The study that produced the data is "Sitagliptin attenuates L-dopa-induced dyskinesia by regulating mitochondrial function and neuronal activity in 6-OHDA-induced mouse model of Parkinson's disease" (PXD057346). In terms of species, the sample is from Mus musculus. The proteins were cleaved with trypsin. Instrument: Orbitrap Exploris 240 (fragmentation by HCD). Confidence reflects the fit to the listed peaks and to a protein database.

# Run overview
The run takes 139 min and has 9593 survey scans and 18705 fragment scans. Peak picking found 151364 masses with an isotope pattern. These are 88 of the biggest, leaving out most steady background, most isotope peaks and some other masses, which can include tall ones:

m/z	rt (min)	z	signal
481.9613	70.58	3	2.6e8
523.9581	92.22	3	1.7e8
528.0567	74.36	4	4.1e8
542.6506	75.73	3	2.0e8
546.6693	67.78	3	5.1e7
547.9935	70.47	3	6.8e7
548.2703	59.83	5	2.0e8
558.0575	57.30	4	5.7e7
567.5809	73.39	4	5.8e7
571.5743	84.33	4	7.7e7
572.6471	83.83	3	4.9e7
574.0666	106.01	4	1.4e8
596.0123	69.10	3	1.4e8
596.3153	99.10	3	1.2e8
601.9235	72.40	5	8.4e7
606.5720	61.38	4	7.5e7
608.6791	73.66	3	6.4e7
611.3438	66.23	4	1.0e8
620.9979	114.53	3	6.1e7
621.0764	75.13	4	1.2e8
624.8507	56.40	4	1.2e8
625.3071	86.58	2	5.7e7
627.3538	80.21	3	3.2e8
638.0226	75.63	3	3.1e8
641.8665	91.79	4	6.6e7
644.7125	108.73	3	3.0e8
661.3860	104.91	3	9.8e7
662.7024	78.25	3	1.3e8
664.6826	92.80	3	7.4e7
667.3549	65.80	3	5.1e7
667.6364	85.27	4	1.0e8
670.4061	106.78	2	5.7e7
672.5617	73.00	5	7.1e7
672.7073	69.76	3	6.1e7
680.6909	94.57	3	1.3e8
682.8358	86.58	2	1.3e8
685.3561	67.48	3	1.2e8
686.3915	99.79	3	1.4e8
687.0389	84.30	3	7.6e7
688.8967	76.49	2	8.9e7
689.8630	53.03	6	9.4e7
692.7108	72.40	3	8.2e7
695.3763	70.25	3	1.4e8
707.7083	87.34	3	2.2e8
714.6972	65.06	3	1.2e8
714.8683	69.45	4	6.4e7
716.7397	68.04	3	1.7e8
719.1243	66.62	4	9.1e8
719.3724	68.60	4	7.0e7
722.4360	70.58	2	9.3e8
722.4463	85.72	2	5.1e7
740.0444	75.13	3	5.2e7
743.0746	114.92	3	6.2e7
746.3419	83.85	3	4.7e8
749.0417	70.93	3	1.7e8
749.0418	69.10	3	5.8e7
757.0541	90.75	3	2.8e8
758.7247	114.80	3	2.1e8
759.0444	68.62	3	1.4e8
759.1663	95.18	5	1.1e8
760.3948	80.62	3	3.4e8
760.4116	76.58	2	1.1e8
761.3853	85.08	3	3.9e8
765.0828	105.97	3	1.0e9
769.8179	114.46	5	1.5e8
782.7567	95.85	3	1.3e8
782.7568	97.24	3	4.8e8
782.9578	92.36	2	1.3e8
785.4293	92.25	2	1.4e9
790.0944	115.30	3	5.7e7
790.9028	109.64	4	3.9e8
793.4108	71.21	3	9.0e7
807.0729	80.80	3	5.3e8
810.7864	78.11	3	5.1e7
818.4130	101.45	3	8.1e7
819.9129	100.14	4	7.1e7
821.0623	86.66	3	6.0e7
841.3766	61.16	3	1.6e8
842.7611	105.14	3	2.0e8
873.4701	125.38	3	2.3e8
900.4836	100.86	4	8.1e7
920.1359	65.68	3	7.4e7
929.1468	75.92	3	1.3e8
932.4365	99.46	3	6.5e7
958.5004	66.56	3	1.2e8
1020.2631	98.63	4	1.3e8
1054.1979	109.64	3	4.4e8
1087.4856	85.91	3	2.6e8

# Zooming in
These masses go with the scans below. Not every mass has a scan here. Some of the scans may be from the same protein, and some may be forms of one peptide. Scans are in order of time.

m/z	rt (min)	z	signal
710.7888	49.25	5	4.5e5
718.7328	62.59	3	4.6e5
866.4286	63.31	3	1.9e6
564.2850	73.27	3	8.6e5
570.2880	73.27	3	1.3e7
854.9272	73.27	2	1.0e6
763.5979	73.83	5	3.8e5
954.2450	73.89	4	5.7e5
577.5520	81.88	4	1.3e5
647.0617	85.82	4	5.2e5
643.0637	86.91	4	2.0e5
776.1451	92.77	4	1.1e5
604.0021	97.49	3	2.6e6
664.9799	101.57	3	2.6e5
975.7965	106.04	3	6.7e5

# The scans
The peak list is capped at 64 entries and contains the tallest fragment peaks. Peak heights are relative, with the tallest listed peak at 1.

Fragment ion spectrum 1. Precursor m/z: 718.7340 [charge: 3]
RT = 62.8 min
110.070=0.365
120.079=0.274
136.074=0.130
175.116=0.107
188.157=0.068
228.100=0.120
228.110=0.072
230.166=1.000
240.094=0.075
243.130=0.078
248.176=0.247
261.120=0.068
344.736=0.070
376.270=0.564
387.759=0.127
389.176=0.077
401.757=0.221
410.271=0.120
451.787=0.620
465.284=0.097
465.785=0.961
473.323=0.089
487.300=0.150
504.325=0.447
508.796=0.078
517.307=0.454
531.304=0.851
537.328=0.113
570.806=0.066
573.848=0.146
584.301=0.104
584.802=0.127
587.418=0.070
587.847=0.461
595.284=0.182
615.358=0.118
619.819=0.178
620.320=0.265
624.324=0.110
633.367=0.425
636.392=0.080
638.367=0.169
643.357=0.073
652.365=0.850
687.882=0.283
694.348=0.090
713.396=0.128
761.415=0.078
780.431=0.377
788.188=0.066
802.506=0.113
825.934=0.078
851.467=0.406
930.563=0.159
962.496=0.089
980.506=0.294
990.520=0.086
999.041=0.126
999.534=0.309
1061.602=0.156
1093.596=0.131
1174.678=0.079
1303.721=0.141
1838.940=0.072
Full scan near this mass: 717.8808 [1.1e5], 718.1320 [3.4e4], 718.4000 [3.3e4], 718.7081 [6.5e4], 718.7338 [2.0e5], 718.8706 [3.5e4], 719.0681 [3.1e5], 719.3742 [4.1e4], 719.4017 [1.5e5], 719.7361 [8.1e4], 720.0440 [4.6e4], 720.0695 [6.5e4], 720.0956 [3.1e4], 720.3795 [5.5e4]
Fragment annotation:
y1 +K(+229.16): 376.270
y2 +Q: 504.325
y3 +E: 633.367
y4 +F: 780.431
y5 +A: 851.467
y6 +E: 980.506
y7 +L: 1093.596
b1 +(+229.16)-K(+229.16): 587.418
b2++ +T: 344.736
b3 +N: 802.506
b3++: 401.757
b4 +Q: 930.563
b4++: 465.785
b5 +M: 1061.602
b5++: 531.304
b6 +L: 1174.678
b6++: 587.847
b7 +E: 1303.721
b7++: 652.365
b8++ +A: 687.882
b9++ +F: 761.415
b10++ +E: 825.934
y2-NH3: 487.300
y3-H2O: 615.358
y6-H2O: 962.496
b7-H2O++: 643.357
internal LE: 243.130
immonium F: 120.079
intact tag: 230.166
Peptide call: (+229.16)-K(+229.16)TNQMLEAFEQK(+229.16) (0.99)

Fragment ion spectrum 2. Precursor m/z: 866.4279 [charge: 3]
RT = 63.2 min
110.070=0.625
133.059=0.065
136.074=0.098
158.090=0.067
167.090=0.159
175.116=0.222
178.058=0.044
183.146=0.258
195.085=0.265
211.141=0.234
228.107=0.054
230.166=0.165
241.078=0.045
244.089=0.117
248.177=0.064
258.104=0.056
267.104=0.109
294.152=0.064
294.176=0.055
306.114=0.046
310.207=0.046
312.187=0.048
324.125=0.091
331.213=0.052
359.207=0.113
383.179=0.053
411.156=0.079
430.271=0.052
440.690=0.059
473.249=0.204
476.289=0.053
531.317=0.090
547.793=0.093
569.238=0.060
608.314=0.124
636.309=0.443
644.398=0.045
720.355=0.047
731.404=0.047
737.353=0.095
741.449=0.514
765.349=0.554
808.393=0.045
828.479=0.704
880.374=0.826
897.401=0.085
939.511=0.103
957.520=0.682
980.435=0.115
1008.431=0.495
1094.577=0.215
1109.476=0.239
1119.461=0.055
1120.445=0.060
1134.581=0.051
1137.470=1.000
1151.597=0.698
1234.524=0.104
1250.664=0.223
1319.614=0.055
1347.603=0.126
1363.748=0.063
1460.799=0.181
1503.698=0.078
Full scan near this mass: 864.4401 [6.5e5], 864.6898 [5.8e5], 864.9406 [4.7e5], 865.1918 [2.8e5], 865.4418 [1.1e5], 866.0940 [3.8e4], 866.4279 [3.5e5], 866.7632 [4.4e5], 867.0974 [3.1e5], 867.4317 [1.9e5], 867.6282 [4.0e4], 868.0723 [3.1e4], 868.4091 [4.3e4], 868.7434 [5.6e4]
Fragment annotation:
y1 +R: 175.116
y4 +LAA: 430.271
y5 +T: 531.317
y6 +I: 644.398
y7 +P: 741.449
y8 +S: 828.479
y9 +E: 957.520
y10 +H: 1094.577
y10++: 547.793
y11 +G: 1151.597
y12 +V: 1250.664
y13 +L: 1363.748
y14 +P: 1460.799
b1 +(+229.16)-E: 359.207
b2 +N: 473.249
b3 +Y: 636.309
b4 +E: 765.349
b5 +D: 880.374
b6 +Q: 1008.431
b7 +E: 1137.470
b8 +P: 1234.524
b9 +L: 1347.603
b11 +VG: 1503.698
y1-NH3: 158.090
y9-H2O: 939.511
y11-NH3: 1134.581
b7-H2O: 1119.461
b7-NH3: 1120.445
a1: 331.213
a3: 608.314
a4: 737.353
a6: 980.435
a7: 1109.476
a9: 1319.614
internal GH-CO: 167.090
internal PL-CO: 183.146
internal GH: 195.085
internal PL: 211.141
internal DQ: 244.089
internal QE: 258.104
internal HE: 267.104
internal VGH: 294.152
internal PIT-H2O: 294.176
internal GHE-H2O: 306.114
internal PLV: 310.207
internal PIT: 312.187
internal GHE: 324.125
internal GHES: 411.156
immonium H: 110.070
immonium Y: 136.074
intact tag: 230.166
Peptide call: (+229.16)-ENYEDQEPLVGHESPITLAAR (0.99)

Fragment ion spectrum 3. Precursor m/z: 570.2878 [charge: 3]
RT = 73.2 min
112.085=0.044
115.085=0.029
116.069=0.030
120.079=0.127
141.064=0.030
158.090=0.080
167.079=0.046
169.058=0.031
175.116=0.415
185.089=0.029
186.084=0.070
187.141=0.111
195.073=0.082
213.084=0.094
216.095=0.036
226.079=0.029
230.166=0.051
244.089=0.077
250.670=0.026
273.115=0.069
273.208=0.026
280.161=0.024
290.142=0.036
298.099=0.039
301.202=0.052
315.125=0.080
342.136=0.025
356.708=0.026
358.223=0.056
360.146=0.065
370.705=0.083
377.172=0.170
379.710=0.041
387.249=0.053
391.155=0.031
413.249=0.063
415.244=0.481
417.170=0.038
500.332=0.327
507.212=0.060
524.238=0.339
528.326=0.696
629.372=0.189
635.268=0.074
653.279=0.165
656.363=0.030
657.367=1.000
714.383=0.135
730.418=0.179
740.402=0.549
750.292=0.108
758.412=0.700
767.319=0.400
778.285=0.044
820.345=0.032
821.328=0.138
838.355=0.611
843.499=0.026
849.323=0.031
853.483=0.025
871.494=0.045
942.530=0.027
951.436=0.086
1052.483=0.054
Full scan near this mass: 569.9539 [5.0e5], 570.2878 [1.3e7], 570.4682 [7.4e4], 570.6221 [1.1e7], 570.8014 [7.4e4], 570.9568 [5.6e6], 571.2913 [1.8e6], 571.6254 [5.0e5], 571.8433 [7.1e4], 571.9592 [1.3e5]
Fragment annotation:
y1 +R: 175.116
y2 +D: 290.142
y3 +S: 377.172
y4 +F: 524.238
y5 +E: 653.279
y6 +N: 767.319
y7 +A: 838.355
y8 +I: 951.436
y9 +T: 1052.483
b1 +(+229.16)-A: 301.202
b2 +G: 358.223
b3 +G: 415.244
b4 +I: 528.326
b5 +E: 657.367
b6 +T: 758.412
b7 +I: 871.494
b8 +A: 942.530
y1-NH3: 158.090
y2-NH3: 273.115
y3-NH3: 360.146
y4-NH3: 507.212
y5-H2O: 635.268
y6-NH3: 750.292
y7-H2O: 820.345
y7-NH3: 821.328
b6-H2O: 740.402
b7-H2O: 853.483
a1: 273.208
a3: 387.249
a4: 500.332
a5: 629.372
a6: 730.418
a7: 843.499
internal AN: 186.084
internal NE-CO: 216.095
internal NE-H2O: 226.079
internal NE: 244.089
internal ANE: 315.125
internal NEF: 391.155
immonium R-NH3: 112.085
immonium F: 120.079
intact tag: 230.166
Peptide call: (+229.16)-AGGIETIANEFSDR (0.99)

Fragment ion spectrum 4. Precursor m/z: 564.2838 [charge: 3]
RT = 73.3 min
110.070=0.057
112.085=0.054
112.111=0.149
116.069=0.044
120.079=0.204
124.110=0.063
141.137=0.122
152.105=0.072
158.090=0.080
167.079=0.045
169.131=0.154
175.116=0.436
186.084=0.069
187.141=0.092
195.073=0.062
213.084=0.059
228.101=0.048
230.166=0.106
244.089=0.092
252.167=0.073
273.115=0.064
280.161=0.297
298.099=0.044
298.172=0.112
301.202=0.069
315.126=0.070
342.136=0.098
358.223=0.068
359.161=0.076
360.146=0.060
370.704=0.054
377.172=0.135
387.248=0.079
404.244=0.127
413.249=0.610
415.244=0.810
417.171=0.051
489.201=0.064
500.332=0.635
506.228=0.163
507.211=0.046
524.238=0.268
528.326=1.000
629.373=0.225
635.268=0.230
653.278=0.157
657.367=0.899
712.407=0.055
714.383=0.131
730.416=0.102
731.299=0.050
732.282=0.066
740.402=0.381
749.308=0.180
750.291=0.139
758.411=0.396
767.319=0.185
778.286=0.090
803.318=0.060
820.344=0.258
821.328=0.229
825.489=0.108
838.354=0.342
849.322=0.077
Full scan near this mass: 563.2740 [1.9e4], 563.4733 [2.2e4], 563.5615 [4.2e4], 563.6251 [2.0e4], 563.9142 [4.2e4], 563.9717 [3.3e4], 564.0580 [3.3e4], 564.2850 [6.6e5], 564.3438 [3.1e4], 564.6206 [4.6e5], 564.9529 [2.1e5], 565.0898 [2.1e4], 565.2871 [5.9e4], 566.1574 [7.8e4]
Relative to scan 3, this peptide measures about 18.01 Da lighter. Recurring here: that scan's b4, b5, y1, y3, y4, y5, y6 and y7. Shifted by that mass: scan 3's b6 to 740.402.
Fragment annotation:
y1 +R: 175.116
y3 +SD: 377.172
y4 +F: 524.238
y5 +E: 653.278
y6 +N: 767.319
y7 +A: 838.354
b1 +(+229.16)-A: 301.202
b2 +G: 358.223
b3 +G: 415.244
b4 +I: 528.326
b5 +E: 657.367
b6 +T(-18.01): 740.402
y1-NH3: 158.090
y2-NH3: 273.115
y3-H2O: 359.161
y3-NH3: 360.146
y4-H2O: 506.228
y4-NH3: 507.211
y5-H2O: 635.268
y6-H2O: 749.308
y6-NH3: 750.291
y7-H2O: 820.344
y7-NH3: 821.328
a3: 387.248
a4: 500.332
a5: 629.373
a6: 712.407
internal AN: 186.084
internal ET(-18.01)-H2O: 195.073
internal ET(-18.01): 213.084
internal NE: 244.089
internal ANE: 315.126
immonium R-NH3: 112.085
immonium F: 120.079
intact tag: 230.166
Peptide call: (+229.16)-AGGIET(-18.01)IANEFSDR (0.65) or (+229.16)-AGGIETIANE(-18.01)FSDR (0.10)
These differ only in where the modification sits.

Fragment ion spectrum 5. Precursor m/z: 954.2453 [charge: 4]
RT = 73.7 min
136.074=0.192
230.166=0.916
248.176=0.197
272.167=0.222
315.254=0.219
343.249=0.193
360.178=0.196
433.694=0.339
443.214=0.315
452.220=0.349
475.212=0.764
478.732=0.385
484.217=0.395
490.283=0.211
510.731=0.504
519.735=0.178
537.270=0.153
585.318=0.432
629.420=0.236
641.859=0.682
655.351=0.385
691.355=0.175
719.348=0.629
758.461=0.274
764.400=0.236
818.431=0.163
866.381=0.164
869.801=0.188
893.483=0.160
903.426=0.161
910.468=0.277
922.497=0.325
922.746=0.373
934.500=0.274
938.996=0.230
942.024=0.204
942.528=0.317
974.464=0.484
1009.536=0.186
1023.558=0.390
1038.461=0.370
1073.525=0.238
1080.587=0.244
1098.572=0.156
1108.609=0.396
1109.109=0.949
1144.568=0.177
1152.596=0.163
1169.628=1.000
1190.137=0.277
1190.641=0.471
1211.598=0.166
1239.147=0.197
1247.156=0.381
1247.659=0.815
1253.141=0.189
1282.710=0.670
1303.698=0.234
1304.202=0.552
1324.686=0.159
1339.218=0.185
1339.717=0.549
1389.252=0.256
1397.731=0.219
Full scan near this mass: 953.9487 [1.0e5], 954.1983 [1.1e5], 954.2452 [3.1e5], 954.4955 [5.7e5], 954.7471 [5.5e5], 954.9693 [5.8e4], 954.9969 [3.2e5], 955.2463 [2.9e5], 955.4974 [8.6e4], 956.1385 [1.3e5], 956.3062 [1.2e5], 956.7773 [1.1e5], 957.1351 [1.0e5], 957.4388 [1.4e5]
Fragment annotation:
y2 +PR: 272.167
y3 +K(+229.16): 629.420
y4 +E: 758.461
y8: 1169.628
y8++: 585.318
y9 +L: 1282.710
y9++: 641.859
y10 +D: 1397.731
y12++ +K(+229.16)Q: 942.024
y13++ +Y: 1023.558
y15++ +GI: 1108.609
y16++ +Y: 1190.137
y17++ +N: 1247.156
y18++ +L: 1303.698
y19++ +A: 1339.218
b1 +(+229.16)-L: 343.249
b2 +M(+15.99): 490.283
b4 +ND: 719.348
b5 +M(+15.99): 866.381
b7 +TA: 1038.461
y8-NH3: 1152.596
b4-CH4SO: 655.351
b6-CH4SO: 903.426
b7-CH4SO: 974.464
b8-CH4SO: 1073.525
b9-CH4SO: 1144.568
a1: 315.254
a4: 691.355
internal YK(+229.16)QD: 764.400
immonium Y: 136.074
intact tag: 230.166
y12++ iso1: 942.528
y15++ iso1: 1109.109
y16++ iso1: 1190.641
y17++ iso1: 1247.659
y18++ iso1: 1304.202
y19++ iso1: 1339.717
Peptide call: (+229.16)-LM(+15.99)NDM(+15.99)TAVALNYGIYK(+229.16)QDLPNAEEK(+229.16)PR (0.99)

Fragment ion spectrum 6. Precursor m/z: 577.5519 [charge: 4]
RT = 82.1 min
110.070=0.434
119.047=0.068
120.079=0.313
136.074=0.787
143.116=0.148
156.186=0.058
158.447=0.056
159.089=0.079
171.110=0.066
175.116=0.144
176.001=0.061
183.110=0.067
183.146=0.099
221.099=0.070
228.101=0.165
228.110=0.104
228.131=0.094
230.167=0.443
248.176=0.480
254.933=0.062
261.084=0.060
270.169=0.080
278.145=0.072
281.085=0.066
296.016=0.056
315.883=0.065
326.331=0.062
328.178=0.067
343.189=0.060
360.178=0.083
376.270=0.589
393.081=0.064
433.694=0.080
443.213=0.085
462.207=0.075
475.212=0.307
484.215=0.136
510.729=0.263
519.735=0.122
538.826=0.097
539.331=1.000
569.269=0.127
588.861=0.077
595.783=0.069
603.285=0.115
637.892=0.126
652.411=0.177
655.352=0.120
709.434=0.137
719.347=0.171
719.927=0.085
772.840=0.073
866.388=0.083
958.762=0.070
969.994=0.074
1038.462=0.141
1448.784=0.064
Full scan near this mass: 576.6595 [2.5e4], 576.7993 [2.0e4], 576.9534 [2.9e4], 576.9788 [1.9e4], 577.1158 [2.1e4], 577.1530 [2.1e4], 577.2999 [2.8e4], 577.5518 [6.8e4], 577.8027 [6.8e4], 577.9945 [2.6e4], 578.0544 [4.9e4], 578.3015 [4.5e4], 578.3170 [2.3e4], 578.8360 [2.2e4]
Against scan 5, the neutral mass is about 1506.77 Da lighter. Shared peaks include scan 5's b4, b5 and b7. Shifted by that mass, divided by the ion's charge: that scan's y13++ to 270.169 (y2++ here).
Fragment annotation:
y1 +K(+229.16): 376.270
y2 +Y: 539.331
y2++: 270.169
y3 +I: 652.411
y4 +G: 709.434
b4: 719.347
b5 +M(+15.99): 866.388
b7 +TA: 1038.462
b4-CH4SO: 655.352
internal TAVA: 343.189
immonium Y: 136.074
intact tag: 230.167
Peptide call: (+229.16)-LM(+15.99)NDM(+15.99)TAVALNYGIYK(+229.16) (0.90)

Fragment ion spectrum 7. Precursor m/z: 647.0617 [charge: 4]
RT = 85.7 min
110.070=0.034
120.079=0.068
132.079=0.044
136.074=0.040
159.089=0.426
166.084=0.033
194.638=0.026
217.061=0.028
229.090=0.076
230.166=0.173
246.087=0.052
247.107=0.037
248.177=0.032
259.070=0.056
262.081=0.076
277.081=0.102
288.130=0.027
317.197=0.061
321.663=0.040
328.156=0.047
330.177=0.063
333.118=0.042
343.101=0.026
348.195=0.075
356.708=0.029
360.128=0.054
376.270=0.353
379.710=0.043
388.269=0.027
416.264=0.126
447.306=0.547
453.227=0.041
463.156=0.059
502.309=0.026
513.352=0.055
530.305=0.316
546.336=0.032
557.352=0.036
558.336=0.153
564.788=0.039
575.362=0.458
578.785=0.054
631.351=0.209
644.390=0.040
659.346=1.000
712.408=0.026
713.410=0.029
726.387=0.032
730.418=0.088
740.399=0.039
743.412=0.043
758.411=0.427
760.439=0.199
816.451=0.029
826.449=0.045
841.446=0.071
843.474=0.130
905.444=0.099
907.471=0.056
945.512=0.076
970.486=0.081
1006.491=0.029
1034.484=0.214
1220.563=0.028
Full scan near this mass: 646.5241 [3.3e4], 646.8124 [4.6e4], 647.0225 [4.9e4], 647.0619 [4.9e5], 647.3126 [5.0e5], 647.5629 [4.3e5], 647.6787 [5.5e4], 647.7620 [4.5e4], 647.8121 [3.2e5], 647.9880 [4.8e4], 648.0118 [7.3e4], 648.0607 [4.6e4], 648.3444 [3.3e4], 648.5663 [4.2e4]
Fragment annotation:
y1 +K(+229.16): 376.270
y2 +A: 447.306
y3 +Q: 575.362
y5 +NA: 760.439
y6 +M(+15.99): 907.471
b1 +(+229.16)-S: 317.197
b2 +V: 416.264
b3 +N: 530.305
b4 +E: 659.346
b5 +V: 758.411
b6 +M(+15.99): 905.444
b7 +E: 1034.484
b8 +W: 1220.563
y3-H2O: 557.352
y3-NH3: 558.336
y5-NH3: 743.412
y6-CH4SO: 843.474
b5-H2O: 740.399
b6-CH4SO: 841.446
b7-CH4SO: 970.486
a2: 388.269
a3: 502.309
a4: 631.351
a5: 730.418
a7: 1006.491
internal NN: 229.090
internal MN: 246.087
internal VM(+15.99): 247.107
internal M(+15.99)E-H2O: 259.070
internal M(+15.99)N: 262.081
internal M(+15.99)E: 277.081
internal NNV: 328.156
internal M(+15.99)NA: 333.118
internal MNN: 360.128
internal M(+15.99)EW: 463.156
immonium W: 159.089
intact tag: 230.166
Peptide call: (+229.16)-SVNEVM(+15.99)EWMNNVM(+15.99)NAQAK(+229.16) (0.95)

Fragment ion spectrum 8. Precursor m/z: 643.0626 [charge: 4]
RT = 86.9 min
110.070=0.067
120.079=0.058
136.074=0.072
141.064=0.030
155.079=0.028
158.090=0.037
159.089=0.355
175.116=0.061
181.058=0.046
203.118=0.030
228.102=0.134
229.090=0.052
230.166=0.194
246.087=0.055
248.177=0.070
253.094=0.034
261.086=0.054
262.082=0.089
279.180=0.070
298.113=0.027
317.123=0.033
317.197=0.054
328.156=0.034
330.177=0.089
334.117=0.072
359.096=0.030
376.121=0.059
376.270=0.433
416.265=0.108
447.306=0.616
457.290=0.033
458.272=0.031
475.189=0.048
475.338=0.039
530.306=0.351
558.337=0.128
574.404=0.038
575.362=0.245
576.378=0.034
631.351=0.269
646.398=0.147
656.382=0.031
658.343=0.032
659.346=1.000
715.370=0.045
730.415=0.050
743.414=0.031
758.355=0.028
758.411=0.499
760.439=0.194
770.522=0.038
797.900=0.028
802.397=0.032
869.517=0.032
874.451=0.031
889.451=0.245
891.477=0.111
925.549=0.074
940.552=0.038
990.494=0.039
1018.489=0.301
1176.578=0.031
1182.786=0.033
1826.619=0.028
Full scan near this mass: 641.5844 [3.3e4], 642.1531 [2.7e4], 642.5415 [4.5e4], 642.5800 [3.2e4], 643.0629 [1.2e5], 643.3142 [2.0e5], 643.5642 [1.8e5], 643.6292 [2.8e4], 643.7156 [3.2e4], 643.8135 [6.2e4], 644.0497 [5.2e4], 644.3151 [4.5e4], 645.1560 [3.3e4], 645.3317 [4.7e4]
Relative to scan 7, the neutral mass is about 16.00 Da lighter. Shared peaks include scan 7's b2, b3, b4, b5, y1, y2, y3 and y5. Moved by the same mass: scan 7's b6 to 889.451, b7 to 1018.489, y6 to 891.477.
Fragment annotation:
y1 +K(+229.16): 376.270
y2 +A: 447.306
y3 +Q: 575.362
y4 +A: 646.398
y5 +N: 760.439
y6 +M: 891.477
b1 +(+229.16)-S: 317.197
b2 +V: 416.265
b3 +N: 530.306
b4 +E: 659.346
b5 +V: 758.411
b6 +M: 889.451
b7 +E: 1018.489
y3-NH3: 558.337
y5-NH3: 743.414
y6-NH3: 874.451
a4: 631.351
a5: 730.415
a7: 990.494
internal NN: 229.090
internal MN: 246.087
internal ME: 261.086
internal M(+15.99)N: 262.082
internal MNA: 317.123
internal NNV: 328.156
internal WM(+15.99): 334.117
internal M(+15.99)NN: 376.121
internal M(+15.99)NNV: 475.189
immonium W: 159.089
intact tag: 230.166
Peptide call: (+229.16)-SVNEVMEWM(+15.99)NNVMNAQAK(+229.16) (0.99)

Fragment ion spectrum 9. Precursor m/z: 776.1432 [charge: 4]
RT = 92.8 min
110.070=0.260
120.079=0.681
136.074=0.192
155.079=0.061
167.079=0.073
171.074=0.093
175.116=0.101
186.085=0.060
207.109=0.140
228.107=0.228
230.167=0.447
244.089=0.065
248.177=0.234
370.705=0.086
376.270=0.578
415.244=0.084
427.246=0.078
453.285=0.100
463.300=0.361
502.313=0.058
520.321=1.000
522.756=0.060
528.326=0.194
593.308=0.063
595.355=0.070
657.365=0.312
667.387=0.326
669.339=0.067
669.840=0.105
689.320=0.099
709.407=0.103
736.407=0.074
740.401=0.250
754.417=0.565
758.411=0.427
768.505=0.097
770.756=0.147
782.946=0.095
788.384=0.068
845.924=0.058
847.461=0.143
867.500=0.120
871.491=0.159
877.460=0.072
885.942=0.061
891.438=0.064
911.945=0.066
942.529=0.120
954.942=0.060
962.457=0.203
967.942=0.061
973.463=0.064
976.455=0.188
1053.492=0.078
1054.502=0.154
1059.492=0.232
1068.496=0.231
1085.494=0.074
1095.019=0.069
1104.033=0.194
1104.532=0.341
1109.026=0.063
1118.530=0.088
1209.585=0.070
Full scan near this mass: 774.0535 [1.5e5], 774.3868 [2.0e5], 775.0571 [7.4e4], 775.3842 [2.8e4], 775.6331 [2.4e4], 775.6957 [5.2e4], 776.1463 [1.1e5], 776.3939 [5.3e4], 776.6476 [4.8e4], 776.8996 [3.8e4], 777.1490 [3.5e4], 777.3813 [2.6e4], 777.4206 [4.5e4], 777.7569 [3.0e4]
Against scan 3, the neutral mass is about 1392.70 Da heavier. The peaks in common include that scan's b3, b4, b5, b6, b7 and b8.
Fragment annotation:
y1 +K(+229.16): 376.270
y2 +S: 463.300
y3 +G: 520.321
y4 +F: 667.387
y5 +S: 754.417
y6 +I: 867.500
b3 +(+229.16)-AGG: 415.244
b4 +I: 528.326
b5 +E: 657.365
b6 +T: 758.411
b7 +I: 871.491
b8 +A: 942.529
b14++: 845.924
b16++ +C(+57.02)T: 976.455
b18++ +PS: 1068.496
y3-H2O: 502.313
y5-H2O: 736.407
b6-H2O: 740.401
b16-NH3++: 967.942
b18-H2O++: 1059.492
b19-H2O++: 1109.026
b21-NH3++: 1209.585
internal AN: 186.085
internal NE: 244.089
immonium F: 120.079
intact tag: 230.167
Peptide call: (+229.16)-AGGIETIANEFSDRC(+57.02)TPSVISFGSK(+229.16) (0.99)

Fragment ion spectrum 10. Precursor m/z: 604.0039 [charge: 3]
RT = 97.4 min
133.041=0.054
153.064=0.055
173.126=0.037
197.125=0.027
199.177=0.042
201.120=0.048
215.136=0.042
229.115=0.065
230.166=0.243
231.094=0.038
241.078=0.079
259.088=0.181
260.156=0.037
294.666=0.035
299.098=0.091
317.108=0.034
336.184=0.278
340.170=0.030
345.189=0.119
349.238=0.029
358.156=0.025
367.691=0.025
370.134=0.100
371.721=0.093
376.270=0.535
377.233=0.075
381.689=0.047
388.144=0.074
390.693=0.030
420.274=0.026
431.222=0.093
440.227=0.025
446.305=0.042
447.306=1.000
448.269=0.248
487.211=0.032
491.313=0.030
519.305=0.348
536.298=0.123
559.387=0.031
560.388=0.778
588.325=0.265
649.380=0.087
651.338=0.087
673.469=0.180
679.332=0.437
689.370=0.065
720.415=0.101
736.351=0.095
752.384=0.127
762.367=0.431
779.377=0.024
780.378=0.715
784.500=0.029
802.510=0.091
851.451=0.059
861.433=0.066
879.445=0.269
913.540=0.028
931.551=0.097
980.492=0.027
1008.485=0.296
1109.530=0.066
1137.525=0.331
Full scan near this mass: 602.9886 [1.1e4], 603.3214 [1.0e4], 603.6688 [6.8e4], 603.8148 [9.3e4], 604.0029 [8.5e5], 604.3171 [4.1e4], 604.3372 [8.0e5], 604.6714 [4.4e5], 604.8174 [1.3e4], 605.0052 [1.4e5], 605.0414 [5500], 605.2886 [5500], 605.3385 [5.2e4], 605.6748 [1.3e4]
Fragment annotation:
y1 +K(+229.16): 376.270
y2 +A: 447.306
y3 +L: 560.388
y4 +I: 673.469
y5 +E: 802.510
y6 +E: 931.551
b1 +(+229.16)-F: 377.233
b2 +A: 448.269
b3 +A: 519.305
b4 +C(+57.02): 679.332
b5 +T: 780.378
b6 +V: 879.445
b7 +E: 1008.485
b8 +E: 1137.525
y5-H2O: 784.500
y6-H2O: 913.540
b5-H2O: 762.367
b6-H2O: 861.433
a1: 349.238
a2: 420.274
a3: 491.313
a4: 651.338
a5: 752.384
a6: 851.451
a7: 980.492
a8: 1109.530
internal TV-CO: 173.126
internal TV: 201.120
internal VE: 229.115
internal EE-CO: 231.094
internal EE-H2O: 241.078
internal EE: 259.088
internal VEE: 358.156
immonium C(cam): 133.041
intact tag: 230.166
Peptide call: (+229.16)-FAAC(+57.02)TVEEILAK(+229.16) (0.99)

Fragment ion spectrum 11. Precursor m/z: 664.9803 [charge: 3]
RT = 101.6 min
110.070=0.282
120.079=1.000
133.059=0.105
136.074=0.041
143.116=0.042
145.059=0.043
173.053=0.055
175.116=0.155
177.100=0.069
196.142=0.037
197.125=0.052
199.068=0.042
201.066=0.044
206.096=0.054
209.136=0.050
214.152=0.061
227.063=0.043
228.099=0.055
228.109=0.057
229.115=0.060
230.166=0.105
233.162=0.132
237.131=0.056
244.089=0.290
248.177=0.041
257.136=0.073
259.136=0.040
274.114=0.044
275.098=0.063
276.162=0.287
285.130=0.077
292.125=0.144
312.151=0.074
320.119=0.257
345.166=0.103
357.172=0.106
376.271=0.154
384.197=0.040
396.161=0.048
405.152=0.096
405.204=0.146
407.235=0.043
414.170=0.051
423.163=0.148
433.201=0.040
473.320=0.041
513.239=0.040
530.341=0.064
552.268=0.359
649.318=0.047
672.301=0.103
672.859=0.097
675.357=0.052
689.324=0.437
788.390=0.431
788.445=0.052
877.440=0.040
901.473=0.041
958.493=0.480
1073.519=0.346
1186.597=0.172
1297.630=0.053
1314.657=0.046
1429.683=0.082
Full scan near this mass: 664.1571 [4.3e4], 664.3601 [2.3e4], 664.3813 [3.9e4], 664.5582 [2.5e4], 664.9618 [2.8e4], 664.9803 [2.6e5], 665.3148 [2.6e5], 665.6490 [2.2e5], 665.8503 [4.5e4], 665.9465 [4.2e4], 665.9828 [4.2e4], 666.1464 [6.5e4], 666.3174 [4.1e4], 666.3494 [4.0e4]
Fragment annotation: none
Peptide call: no reliable match

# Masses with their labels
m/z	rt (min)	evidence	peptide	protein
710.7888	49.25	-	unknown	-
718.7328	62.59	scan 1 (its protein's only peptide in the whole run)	(+229.16)-K(+229.16)TNQMLEAFEQK(+229.16)	Npl (rests on one peptide)
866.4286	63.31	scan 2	(+229.16)-ENYEDQEPLVGHESPITLAAR	Tnks1bp1
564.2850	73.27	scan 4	(+229.16)-AGGIET(-18.01)IANEFSDR (uncertain)	Hsph1, if the peptide is right
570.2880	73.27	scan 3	(+229.16)-AGGIETIANEFSDR	Hsph1
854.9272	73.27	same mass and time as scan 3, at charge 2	(+229.16)-AGGIETIANEFSDR	Hsph1
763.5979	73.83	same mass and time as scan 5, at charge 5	(+229.16)-LM(+15.99)NDM(+15.99)TAVALNYGIYK(+229.16)QDLPNAEEK(+229.16)PR	Hsph1
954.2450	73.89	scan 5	(+229.16)-LM(+15.99)NDM(+15.99)TAVALNYGIYK(+229.16)QDLPNAEEK(+229.16)PR	Hsph1
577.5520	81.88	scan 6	(+229.16)-LM(+15.99)NDM(+15.99)TAVALNYGIYK(+229.16)	Hsph1
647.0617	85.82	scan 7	(+229.16)-SVNEVM(+15.99)EWMNNVM(+15.99)NAQAK(+229.16)	Hsph1
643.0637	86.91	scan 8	(+229.16)-SVNEVMEWM(+15.99)NNVMNAQAK(+229.16)	Hsph1
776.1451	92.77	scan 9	(+229.16)-AGGIETIANEFSDRC(+57.02)TPSVISFGSK(+229.16)	Hsph1
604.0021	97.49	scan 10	(+229.16)-FAAC(+57.02)TVEEILAK(+229.16)	Tnks1bp1
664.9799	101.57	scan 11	unknown	-
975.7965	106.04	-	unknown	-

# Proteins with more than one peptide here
- Scans 2 and 10: 2 peptides of 182 kDa tankyrase-1-binding protein (Tnks1bp1, P58871). These scans cover residues 156-167 and 589-609 of its 1720 residues.
- Scans 3, 5, 6, 7, 8 and 9: 5 peptides of Heat shock protein 105 kDa (Hsph1, Q61699). These scans cover residues 20-44, 170-196 and 755-772 of its 858 residues. Scan 4 may belong here too.